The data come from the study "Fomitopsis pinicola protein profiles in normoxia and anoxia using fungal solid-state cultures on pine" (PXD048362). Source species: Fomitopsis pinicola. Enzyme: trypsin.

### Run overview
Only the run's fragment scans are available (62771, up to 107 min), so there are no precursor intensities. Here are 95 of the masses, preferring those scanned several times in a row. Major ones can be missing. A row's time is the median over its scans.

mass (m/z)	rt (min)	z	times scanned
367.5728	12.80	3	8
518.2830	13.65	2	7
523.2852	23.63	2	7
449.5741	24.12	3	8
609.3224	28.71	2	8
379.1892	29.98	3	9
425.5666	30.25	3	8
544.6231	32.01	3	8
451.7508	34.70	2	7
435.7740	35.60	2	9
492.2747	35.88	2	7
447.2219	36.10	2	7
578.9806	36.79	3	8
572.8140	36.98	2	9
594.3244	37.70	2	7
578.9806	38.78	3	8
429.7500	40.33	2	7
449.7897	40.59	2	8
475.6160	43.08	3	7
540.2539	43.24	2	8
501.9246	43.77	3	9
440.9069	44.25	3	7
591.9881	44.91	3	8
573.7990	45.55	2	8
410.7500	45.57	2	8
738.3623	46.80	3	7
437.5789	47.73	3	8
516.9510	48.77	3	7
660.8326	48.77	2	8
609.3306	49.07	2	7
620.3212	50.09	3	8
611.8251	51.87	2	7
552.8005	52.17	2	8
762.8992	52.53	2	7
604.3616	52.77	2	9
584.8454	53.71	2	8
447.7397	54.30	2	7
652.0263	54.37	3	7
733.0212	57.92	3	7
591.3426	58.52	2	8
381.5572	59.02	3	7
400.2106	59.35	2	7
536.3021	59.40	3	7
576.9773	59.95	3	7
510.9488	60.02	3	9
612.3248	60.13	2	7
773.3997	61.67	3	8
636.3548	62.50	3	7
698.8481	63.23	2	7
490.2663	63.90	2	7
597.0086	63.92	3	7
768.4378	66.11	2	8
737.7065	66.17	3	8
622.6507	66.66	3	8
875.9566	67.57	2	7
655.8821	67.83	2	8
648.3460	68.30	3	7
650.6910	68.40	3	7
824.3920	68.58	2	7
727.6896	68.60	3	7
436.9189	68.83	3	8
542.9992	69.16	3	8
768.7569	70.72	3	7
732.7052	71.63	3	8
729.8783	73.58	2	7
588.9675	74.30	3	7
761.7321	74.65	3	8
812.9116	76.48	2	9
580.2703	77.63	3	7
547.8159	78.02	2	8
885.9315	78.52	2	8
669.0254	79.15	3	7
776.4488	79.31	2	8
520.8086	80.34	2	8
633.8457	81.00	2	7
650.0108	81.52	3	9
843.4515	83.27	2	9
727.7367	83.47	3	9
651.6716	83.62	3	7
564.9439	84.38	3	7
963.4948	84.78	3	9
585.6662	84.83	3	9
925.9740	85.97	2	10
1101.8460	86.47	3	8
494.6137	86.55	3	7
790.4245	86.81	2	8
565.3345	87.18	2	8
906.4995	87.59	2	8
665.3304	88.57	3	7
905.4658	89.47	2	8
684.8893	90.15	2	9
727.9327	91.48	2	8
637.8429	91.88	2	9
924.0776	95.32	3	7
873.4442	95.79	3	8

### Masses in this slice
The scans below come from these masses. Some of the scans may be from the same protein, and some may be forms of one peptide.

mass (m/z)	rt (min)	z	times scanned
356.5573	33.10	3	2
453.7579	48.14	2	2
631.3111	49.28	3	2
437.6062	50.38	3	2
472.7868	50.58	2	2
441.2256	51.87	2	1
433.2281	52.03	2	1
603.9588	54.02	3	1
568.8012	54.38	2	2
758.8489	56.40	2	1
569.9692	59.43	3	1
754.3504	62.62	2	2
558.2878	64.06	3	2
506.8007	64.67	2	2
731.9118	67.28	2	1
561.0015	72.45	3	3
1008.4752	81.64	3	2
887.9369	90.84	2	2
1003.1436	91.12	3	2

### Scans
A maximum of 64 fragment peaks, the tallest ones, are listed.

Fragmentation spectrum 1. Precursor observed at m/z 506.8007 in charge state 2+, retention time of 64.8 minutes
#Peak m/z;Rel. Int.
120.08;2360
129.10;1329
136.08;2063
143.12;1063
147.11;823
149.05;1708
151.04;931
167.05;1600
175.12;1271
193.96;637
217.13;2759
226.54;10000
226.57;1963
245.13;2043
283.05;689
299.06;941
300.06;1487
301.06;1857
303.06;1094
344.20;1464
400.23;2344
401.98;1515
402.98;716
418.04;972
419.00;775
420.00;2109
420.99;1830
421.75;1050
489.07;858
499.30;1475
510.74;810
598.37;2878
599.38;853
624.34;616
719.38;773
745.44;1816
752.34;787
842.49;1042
Labelled peaks:
m/z 175.12: y1 +R
m/z 400.23: y4 +PGA
m/z 499.30: y5 +V
m/z 598.37: y6 +V
m/z 745.44: y7 +F
m/z 842.49: y8 +P
m/z 421.75: y8 2+
m/z 143.12: a2
m/z 344.20: internal-PFV
m/z 120.08: imm F
Proposed sequence: GIPFVVPGAR (very strong, 99%)

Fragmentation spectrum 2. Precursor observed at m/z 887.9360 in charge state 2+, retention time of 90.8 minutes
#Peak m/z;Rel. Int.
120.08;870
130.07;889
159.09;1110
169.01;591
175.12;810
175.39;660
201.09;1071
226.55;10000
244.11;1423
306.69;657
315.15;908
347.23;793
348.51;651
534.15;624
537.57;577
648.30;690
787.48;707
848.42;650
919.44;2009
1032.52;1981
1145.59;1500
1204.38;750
Labelled peaks:
m/z 347.23: y3 +VTK
m/z 919.44: y8
m/z 1032.52: y9 +I
m/z 1145.59: y10 +L
m/z 244.11: b2 +GW
m/z 315.15: b3 +A
m/z 159.09: imm W
Proposed sequence: GWAEWLIEDQAEVTK (strong, 90%)

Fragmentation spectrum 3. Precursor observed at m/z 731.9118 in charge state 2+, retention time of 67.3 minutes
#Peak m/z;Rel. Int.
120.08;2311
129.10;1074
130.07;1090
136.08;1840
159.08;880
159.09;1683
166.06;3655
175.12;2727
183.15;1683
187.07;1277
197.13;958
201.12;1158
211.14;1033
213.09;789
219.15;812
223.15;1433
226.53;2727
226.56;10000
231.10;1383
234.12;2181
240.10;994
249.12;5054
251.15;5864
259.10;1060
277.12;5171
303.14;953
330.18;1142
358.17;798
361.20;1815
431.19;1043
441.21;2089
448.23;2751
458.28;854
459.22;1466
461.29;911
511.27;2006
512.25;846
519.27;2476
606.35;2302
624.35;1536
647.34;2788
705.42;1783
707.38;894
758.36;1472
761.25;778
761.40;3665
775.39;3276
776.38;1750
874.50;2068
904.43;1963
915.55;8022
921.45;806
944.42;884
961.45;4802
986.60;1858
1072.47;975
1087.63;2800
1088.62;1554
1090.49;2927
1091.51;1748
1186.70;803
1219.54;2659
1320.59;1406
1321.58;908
Labelled peaks:
m/z 606.35: y6
m/z 705.42: y7 +V
m/z 915.55: y9 +PI
m/z 458.28: y9 2+
m/z 986.60: y10 +A
m/z 1087.63: y11 +T
m/z 1186.70: y12 +V
m/z 277.12: b2 +EF
m/z 129.10: y1-H2O
m/z 358.17: b3-H2O
m/z 459.22: b4-H2O
m/z 249.12: a2
m/z 120.08: imm F
Proposed sequence: EFVTAPIVGTTSLK (strong, 90%)
Probable second peptide in the scan: IHPIWNLTEEGEQQASWR, charge 3, m/z 732.03; its peaks: y1 175.12, b2 251.15, y2 361.20, y3 448.23, b4 461.29, y4 519.27, y6 775.39, b7 874.50, y7 904.43, y8 961.45, y10 1219.54, y11 1320.59

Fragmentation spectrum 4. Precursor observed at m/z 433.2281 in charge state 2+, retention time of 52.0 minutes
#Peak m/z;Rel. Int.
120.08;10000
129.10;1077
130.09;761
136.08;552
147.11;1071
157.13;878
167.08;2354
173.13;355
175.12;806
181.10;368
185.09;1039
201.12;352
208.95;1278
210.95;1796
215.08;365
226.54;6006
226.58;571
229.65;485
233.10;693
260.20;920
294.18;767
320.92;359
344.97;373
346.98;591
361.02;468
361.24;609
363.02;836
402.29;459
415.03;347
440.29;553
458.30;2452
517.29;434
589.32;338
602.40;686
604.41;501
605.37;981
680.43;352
Labelled peaks:
m/z 147.11: y1 +K
m/z 260.20: y2 +L
m/z 361.24: y3 +T
m/z 458.30: y4 +P
m/z 229.65: y4 2+
m/z 605.37: y5 +F
m/z 129.10: y1-H2O
m/z 130.09: y1-NH3
m/z 440.29: y4-H2O
m/z 294.18: y5-H2O 2+
m/z 233.10: a2
m/z 120.08: imm F
Proposed sequence: EMFPTLK (very strong, 99%)

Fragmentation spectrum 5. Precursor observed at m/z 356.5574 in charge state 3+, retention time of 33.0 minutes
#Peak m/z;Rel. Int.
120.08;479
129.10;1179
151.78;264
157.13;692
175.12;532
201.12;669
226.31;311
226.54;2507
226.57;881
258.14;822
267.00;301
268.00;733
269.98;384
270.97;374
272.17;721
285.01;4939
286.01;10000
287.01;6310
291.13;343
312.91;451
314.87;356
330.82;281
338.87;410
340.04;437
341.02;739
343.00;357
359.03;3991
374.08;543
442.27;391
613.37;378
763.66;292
Labelled peaks:
m/z 175.12: y1 +R
m/z 272.17: y2 +P
m/z 442.27: b4
m/z 157.13: a2
Proposed sequence: AIKELQLPR (strong, 90%)

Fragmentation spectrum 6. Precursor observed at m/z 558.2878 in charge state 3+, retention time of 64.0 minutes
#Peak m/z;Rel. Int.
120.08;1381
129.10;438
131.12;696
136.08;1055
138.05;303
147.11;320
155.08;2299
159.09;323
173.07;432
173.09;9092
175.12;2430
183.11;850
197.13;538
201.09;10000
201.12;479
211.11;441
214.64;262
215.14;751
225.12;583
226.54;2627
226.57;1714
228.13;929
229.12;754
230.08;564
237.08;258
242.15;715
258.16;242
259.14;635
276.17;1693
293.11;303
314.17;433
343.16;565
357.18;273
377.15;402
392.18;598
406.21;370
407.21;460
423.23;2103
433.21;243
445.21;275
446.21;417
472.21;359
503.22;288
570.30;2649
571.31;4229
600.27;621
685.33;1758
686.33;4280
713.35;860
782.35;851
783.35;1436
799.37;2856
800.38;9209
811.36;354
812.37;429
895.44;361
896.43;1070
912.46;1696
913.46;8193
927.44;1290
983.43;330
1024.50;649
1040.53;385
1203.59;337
Labelled peaks:
m/z 175.12: y1 +R
m/z 472.21: y3 +C[Carbamidomethyl]H
m/z 600.27: y4 +Q
m/z 713.35: y5 +L
m/z 357.18: y5 2+
m/z 927.44: y7 +DV
m/z 1040.53: y8 +I
m/z 1203.59: y9 +Y
m/z 242.15: b2 +LQ
m/z 225.12: b2-NH3
m/z 136.08: imm Y
Proposed sequence: LQVEYIDVLQC[Carbamidomethyl]HR (strong, 90%)
Probable second peptide in the scan: AELNDFFTR, charge 2, m/z 556.77; its peaks: b2 201.09, y2 276.17, b3 314.17, y3 423.23, y4 570.30, y5 685.33, y6 799.37, y7 912.46

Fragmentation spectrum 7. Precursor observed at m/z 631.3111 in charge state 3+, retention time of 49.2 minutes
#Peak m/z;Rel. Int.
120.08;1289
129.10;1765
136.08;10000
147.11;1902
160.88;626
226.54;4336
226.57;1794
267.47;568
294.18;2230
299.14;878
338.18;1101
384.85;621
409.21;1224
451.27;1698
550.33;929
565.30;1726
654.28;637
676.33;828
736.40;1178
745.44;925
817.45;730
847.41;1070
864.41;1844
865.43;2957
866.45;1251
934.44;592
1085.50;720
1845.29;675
Labelled peaks:
m/z 147.11: y1 +K
m/z 294.18: y2 +F
m/z 409.21: y3 +D
m/z 565.30: y5 +GV
m/z 864.41: y8 +GNQ
m/z 338.18: b3 +LSH
m/z 451.27: b4 +L
m/z 550.33: b5 +V
m/z 736.40: b7 +DA
m/z 865.43: b8 +E
m/z 129.10: y1-H2O
m/z 676.33: y6-NH3
m/z 847.41: y8-NH3
m/z 120.08: imm F
m/z 136.08: imm Y
Proposed sequence: LSHLVDAEYGNQGVDFK (very strong, 99%)

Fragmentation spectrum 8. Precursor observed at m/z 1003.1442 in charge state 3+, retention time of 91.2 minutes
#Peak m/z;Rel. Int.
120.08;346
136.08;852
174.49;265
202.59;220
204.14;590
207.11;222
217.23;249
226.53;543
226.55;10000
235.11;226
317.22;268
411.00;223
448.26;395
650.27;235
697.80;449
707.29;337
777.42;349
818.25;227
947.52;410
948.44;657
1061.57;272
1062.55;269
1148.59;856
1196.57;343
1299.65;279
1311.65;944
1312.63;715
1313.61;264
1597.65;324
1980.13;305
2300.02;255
Labelled peaks:
m/z 204.14: y2 +GK
m/z 317.22: y3 +L
m/z 448.26: y4 +M
m/z 777.42: y7 +SEI
m/z 947.52: y9 +GL
m/z 1061.57: y10 +N
m/z 1148.59: y11 +S
m/z 1311.65: y12 +Y
m/z 235.11: b2 +YA
m/z 650.27: b5 +YDH
m/z 707.29: b6 +G
m/z 948.44: b8 +IQ
m/z 697.80: b12-H2O 2+
m/z 2300.02: b21-H2O
m/z 207.11: a2
m/z 120.08: imm F
m/z 136.08: imm Y
Proposed sequence: YAYDHGIQTFDTANVYSNGLSEIMLGK (strong, 90%)

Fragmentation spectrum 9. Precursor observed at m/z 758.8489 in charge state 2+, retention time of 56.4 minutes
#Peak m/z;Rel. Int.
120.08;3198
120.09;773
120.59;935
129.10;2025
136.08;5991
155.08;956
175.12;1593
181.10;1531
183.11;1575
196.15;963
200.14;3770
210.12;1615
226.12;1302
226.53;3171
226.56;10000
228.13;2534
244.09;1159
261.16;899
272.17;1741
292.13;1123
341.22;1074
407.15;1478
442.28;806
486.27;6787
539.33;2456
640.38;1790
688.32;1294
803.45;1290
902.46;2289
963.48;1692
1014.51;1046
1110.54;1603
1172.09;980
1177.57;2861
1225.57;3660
Labelled peaks:
m/z 175.12: y1 +R
m/z 272.17: y2 +P
m/z 640.38: y6
m/z 803.45: y7 +Y
m/z 963.48: y8 +C[Carbamidomethyl]
m/z 1110.54: y9 +F
m/z 1225.57: y10 +N[Deamidated]
m/z 292.13: b2 +YQ
m/z 407.15: b3 +N[Deamidated]
m/z 120.08: imm F
m/z 136.08: imm Y
Proposed sequence: YQN[Deamidated]FC[Carbamidomethyl]YSPAIPR (strong, 90%)

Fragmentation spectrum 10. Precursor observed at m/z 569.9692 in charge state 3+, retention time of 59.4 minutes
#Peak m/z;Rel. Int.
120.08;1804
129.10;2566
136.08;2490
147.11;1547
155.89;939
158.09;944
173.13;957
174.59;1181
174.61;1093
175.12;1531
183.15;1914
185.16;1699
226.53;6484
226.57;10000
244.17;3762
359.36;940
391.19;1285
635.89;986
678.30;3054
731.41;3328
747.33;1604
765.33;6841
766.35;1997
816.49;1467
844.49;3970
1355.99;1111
Labelled peaks:
m/z 175.12: y1 +R
m/z 391.19: y3 +ES
m/z 678.30: y6 +GTE
m/z 765.33: y7 +S
m/z 731.41: b7
m/z 844.49: b8 +L
m/z 158.09: y1-NH3
m/z 747.33: y7-H2O
m/z 816.49: a8
m/z 120.08: imm F
Proposed sequence: KFEVLGGLVSGTEESR (strong, 90%)

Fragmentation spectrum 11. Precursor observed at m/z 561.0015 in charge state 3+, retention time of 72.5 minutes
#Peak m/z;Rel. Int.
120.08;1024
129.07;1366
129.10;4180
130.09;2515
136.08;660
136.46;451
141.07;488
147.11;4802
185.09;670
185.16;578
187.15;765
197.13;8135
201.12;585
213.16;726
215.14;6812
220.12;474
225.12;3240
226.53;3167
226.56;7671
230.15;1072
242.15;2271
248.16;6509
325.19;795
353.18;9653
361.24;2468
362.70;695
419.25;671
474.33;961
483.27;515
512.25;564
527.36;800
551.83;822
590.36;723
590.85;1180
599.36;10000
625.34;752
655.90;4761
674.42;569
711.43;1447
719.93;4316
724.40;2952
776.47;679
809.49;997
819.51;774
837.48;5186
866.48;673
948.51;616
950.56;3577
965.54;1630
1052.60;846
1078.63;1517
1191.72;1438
Labelled peaks:
m/z 147.11: y1 +K
m/z 248.16: y2 +T
m/z 361.24: y3 +L
m/z 474.33: y4 +I
m/z 599.36: y10 2+
m/z 655.90: y11 2+ +L
m/z 719.93: y12 2+ +Q
m/z 776.47: y13 2+ +L
m/z 866.48: b7
m/z 129.10: y1-H2O
m/z 130.09: y1-NH3
m/z 230.15: y2-H2O
m/z 590.36: y10-H2O 2+
m/z 590.85: y10-NH3 2+
m/z 711.43: y12-NH3 2+
m/z 225.12: b2-H2O
m/z 353.18: b3-H2O
m/z 215.14: a2
m/z 185.16: internal-LV-CO
m/z 213.16: internal-LV
m/z 242.15: internal-LQ
m/z 724.40: internal-PREELV
Proposed sequence: ELQLPREELVILTK (very strong, 99%)

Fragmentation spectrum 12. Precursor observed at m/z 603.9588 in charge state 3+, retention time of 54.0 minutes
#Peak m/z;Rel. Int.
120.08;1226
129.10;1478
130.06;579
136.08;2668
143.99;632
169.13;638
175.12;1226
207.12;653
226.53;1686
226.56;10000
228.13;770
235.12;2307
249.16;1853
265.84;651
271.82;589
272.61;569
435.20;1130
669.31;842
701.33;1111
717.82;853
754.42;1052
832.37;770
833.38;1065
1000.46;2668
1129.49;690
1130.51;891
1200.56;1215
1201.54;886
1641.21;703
Labelled peaks:
m/z 175.12: y1 +R
m/z 701.33: y5
m/z 832.37: y6 +M
m/z 1000.46: y8 +PA
m/z 1129.49: y9 +E
m/z 1200.56: y10 +A
m/z 669.31: y11 2+ +H
m/z 717.82: y12 2+ +P
m/z 249.16: a2
m/z 435.20: internal-PHAE
m/z 136.08: imm Y
m/z 1130.51: y9 isotope
Proposed sequence: IYVPHAEPAMAEYYR (very strong, 99%)

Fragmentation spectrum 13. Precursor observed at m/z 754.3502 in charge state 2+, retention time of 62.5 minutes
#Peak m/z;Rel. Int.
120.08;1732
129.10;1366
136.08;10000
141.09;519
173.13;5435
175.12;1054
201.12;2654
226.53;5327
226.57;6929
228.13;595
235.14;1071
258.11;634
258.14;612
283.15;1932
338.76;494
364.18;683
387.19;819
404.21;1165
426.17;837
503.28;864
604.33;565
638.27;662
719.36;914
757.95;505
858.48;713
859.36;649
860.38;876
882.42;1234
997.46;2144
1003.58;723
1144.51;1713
Labelled peaks:
m/z 404.21: y3 +QEK
m/z 503.28: y4 +V
m/z 604.33: y5 +T
m/z 719.36: y6 +D
m/z 882.42: y7 +Y
m/z 997.46: y8 +D
m/z 1144.51: y9 +F
m/z 201.12: b2 +SL
m/z 364.18: b3 +Y
m/z 129.10: y1-H2O
m/z 258.14: y2-H2O
m/z 387.19: y3-NH3
m/z 173.13: a2
m/z 228.13: internal-VQ
m/z 258.11: internal-QE
m/z 426.17: internal-YFD
m/z 120.08: imm F
m/z 136.08: imm Y
Proposed sequence: SLYFDYDTVQEK (very strong, 99%)

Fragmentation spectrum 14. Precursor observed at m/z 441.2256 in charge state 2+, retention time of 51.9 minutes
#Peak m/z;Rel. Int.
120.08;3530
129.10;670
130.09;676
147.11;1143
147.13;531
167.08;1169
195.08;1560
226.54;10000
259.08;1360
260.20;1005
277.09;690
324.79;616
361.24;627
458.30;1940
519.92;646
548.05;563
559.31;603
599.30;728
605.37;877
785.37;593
Compared with scan 4, the neutral mass is about 16.00 Da heavier. The peaks in common include scan 4's y1, y2, y3, y4 and y5.
Labelled peaks:
m/z 147.11: y1 +K
m/z 260.20: y2 +L
m/z 361.24: y3 +T
m/z 458.30: y4 +P
m/z 605.37: y5 +F
m/z 277.09: b2 +EM[Oxidation]
m/z 129.10: y1-H2O
m/z 130.09: y1-NH3
m/z 259.08: b2-H2O
m/z 120.08: imm F
Proposed sequence: EM[Oxidation]FPTLK (very strong, 99%)

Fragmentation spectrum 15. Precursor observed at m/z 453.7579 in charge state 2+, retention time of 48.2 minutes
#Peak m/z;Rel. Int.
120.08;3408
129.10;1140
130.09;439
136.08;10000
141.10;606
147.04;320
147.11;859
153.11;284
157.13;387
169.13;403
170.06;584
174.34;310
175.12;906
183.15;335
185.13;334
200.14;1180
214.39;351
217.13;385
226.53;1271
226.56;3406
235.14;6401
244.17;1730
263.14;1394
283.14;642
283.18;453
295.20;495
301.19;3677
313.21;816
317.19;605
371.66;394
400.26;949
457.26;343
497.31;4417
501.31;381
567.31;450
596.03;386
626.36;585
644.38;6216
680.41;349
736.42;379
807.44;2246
Labelled peaks:
m/z 147.11: y1 +K
m/z 244.17: y2 +P
m/z 301.19: y3 +G
m/z 400.26: y4 +V
m/z 497.31: y5 +P
m/z 644.38: y6 +F
m/z 807.44: y7 +Y
m/z 263.14: b2 +VY
m/z 129.10: y1-H2O
m/z 130.09: y1-NH3
m/z 283.18: y3-H2O
m/z 235.14: a2
m/z 120.08: imm F
m/z 136.08: imm Y
Proposed sequence: VYFPVGPK (very strong, 99%)

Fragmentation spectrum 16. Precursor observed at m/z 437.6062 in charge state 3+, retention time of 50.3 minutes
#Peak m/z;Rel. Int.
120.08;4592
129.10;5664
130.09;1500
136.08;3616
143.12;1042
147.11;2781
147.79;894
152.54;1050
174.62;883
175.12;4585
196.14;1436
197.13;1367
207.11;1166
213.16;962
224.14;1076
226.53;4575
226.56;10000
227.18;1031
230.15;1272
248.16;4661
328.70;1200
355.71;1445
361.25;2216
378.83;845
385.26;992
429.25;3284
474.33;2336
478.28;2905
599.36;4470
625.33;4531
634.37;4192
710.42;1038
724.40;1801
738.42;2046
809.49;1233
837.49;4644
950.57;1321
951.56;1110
Relative to scan 11, this peptide measures about 370.19 Da lighter. Shared peaks include that scan's y1, y2, y3, y4 and y10 2+.
Labelled peaks:
m/z 147.11: y1 +K
m/z 248.16: y2 +T
m/z 361.25: y3 +L
m/z 474.33: y4 +I
m/z 599.36: y10 2+
m/z 625.33: b5
m/z 738.42: b6 +L
m/z 837.49: b7 +V
m/z 950.57: b8 +I
m/z 129.10: y1-H2O
m/z 130.09: y1-NH3
m/z 230.15: y2-H2O
m/z 175.12: b3-H2O 2+
m/z 478.28: b4-H2O
m/z 710.42: a6
m/z 809.49: a7
m/z 213.16: internal-LV
m/z 227.18: internal-IL
m/z 724.40: internal-PREELV
Proposed sequence: LPREELVILTK (strong, 95%) / LPREELVIITK (very weak, 5%)
Mass alone cannot separate the I and L versions.

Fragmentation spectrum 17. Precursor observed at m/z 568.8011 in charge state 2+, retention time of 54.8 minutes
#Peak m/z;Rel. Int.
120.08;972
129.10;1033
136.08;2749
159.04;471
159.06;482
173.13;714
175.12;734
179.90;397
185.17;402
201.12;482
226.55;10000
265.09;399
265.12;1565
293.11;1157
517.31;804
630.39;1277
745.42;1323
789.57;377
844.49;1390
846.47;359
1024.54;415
Labelled peaks:
m/z 175.12: y1 +R
m/z 517.31: y5
m/z 630.39: y6 +I
m/z 745.42: y7 +D
m/z 844.49: y8 +V
m/z 293.11: b2 +YE
m/z 265.12: a2
m/z 136.08: imm Y
Proposed sequence: YEVDIGTAIR (very strong, 99%)

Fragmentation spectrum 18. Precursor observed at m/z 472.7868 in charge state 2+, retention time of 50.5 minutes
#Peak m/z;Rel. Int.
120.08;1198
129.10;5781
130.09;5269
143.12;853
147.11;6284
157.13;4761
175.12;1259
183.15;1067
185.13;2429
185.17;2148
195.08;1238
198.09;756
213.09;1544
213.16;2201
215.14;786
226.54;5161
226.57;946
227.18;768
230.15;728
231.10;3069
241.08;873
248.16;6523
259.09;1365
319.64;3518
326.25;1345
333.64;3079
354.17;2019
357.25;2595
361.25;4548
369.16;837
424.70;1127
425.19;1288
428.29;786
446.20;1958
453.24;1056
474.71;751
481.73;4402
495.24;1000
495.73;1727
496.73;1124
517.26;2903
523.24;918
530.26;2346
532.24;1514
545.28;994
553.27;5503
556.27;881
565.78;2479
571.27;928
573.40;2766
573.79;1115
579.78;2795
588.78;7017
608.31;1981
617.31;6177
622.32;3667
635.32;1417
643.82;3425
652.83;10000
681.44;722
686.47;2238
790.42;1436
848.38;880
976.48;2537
Against scan 16, this peptide measures about 366.24 Da lighter. Shared peaks include scan 16's y1, y2 and y3. Shifted by that mass: that scan's b5 to 259.09 (b2 here).
Labelled peaks:
m/z 147.11: y1 +K
m/z 248.16: y2 +T
m/z 361.25: y3 +L
m/z 573.40: y5 +VI
m/z 259.09: b2 +EE
m/z 129.10: y1-H2O
m/z 130.09: y1-NH3
m/z 230.15: y2-H2O
m/z 241.08: b2-H2O
m/z 354.17: b3-H2O
m/z 453.24: b4-H2O
m/z 231.10: a2
m/z 326.25: internal-LVI
Proposed sequence: EELVILTK (strong, 90%) / EELVIITK (very weak, 5%)
Mass alone cannot separate the I and L versions.

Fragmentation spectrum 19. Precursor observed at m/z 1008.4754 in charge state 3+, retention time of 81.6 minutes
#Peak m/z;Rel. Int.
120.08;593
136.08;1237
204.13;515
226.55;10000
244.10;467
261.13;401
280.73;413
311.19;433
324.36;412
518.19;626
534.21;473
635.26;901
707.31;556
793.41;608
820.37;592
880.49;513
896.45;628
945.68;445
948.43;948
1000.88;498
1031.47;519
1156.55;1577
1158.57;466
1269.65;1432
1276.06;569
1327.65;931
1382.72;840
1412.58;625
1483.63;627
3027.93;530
Compared with scan 8, the neutral mass is about 15.99 Da heavier. The peaks in common include that scan's b8 and y2. Shifted by that mass: scan 8's y7 to 793.41, y12 to 1327.65.
Labelled peaks:
m/z 204.13: y2 +GK
m/z 793.41: y7
m/z 1327.65: y12
m/z 820.37: b7
m/z 948.43: b8 +Q
m/z 1483.63: b13
m/z 1031.47: b9-H2O
m/z 120.08: imm F
m/z 136.08: imm Y
Proposed sequence: YAYDHGIQTFDTANVYSNGLSEIM[Oxidation]LGK (weak, 60%) / anything else (weak, 40%)

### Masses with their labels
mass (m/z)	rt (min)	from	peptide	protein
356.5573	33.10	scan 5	AIKELQLPR	NADP-dependent oxidoreductase domain-containing protein (S8DNT8)
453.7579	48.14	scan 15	VYFPVGPK	NADP-dependent oxidoreductase domain-containing protein (S8DNT8)
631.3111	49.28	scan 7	LSHLVDAEYGNQGVDFK	Trehalase (S8FJS7)
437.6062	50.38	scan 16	LPREELVILTK	NADP-dependent oxidoreductase domain-containing protein (S8DNT8)
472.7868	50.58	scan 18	EELVILTK	NADP-dependent oxidoreductase domain-containing protein (S8DNT8)
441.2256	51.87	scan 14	EM[Oxidation]FPTLK	NADP-dependent oxidoreductase domain-containing protein (S8DNT8)
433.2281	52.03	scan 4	EMFPTLK	NADP-dependent oxidoreductase domain-containing protein (S8DNT8)
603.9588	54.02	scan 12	IYVPHAEPAMAEYYR	Trehalase (S8FJS7)
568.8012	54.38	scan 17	YEVDIGTAIR	Trehalase (S8FJS7)
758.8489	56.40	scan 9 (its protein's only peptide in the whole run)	YQN[Deamidated]FC[Carbamidomethyl]YSPAIPR	Glucooligosaccharide oxidase (A0A165LPX3) (rests on one peptide)
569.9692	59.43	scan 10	KFEVLGGLVSGTEESR	Trehalase (S8FJS7)
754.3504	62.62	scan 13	SLYFDYDTVQEK	Trehalase (S8FJS7)
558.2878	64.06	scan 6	LQVEYIDVLQC[Carbamidomethyl]HR	NADP-dependent oxidoreductase domain-containing protein (S8DNT8)
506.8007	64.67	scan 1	GIPFVVPGAR	Trehalase (S8FJS7)
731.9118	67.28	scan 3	EFVTAPIVGTTSLK	a variant or close relative of NADP-dependent oxidoreductase domain-containing protein (S8DNT8)
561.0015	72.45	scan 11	ELQLPREELVILTK	NADP-dependent oxidoreductase domain-containing protein (S8DNT8)
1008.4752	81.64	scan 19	YAYDHGIQTFDTANVYSNGLSEIM[Oxidation]LGK (uncertain)	NADP-dependent oxidoreductase domain-containing protein (S8DNT8), if the peptide is right
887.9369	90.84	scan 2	GWAEWLIEDQAEVTK	NADP-dependent oxidoreductase domain-containing protein (S8DNT8)
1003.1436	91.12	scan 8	YAYDHGIQTFDTANVYSNGLSEIMLGK	NADP-dependent oxidoreductase domain-containing protein (S8DNT8)

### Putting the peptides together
- Scans 1, 7, 10, 12, 13 and 17: 6 peptides of Trehalase (FOMPIDRAFT_96258, S8FJS7, Fomitopsis schrenkii). These scans cover residues 205-219, 273-282, 482-491, 555-566, 599-614 and 683-699 of its 777 residues.
- Scans 2, 3, 4, 5, 6, 8, 11, 14, 15, 16 and 18: 10 peptides of NADP-dependent oxidoreductase domain-containing protein (FOMPIDRAFT_1026259, S8DNT8, Fomitopsis schrenkii) or of its close relatives. Scan 19 may belong here too.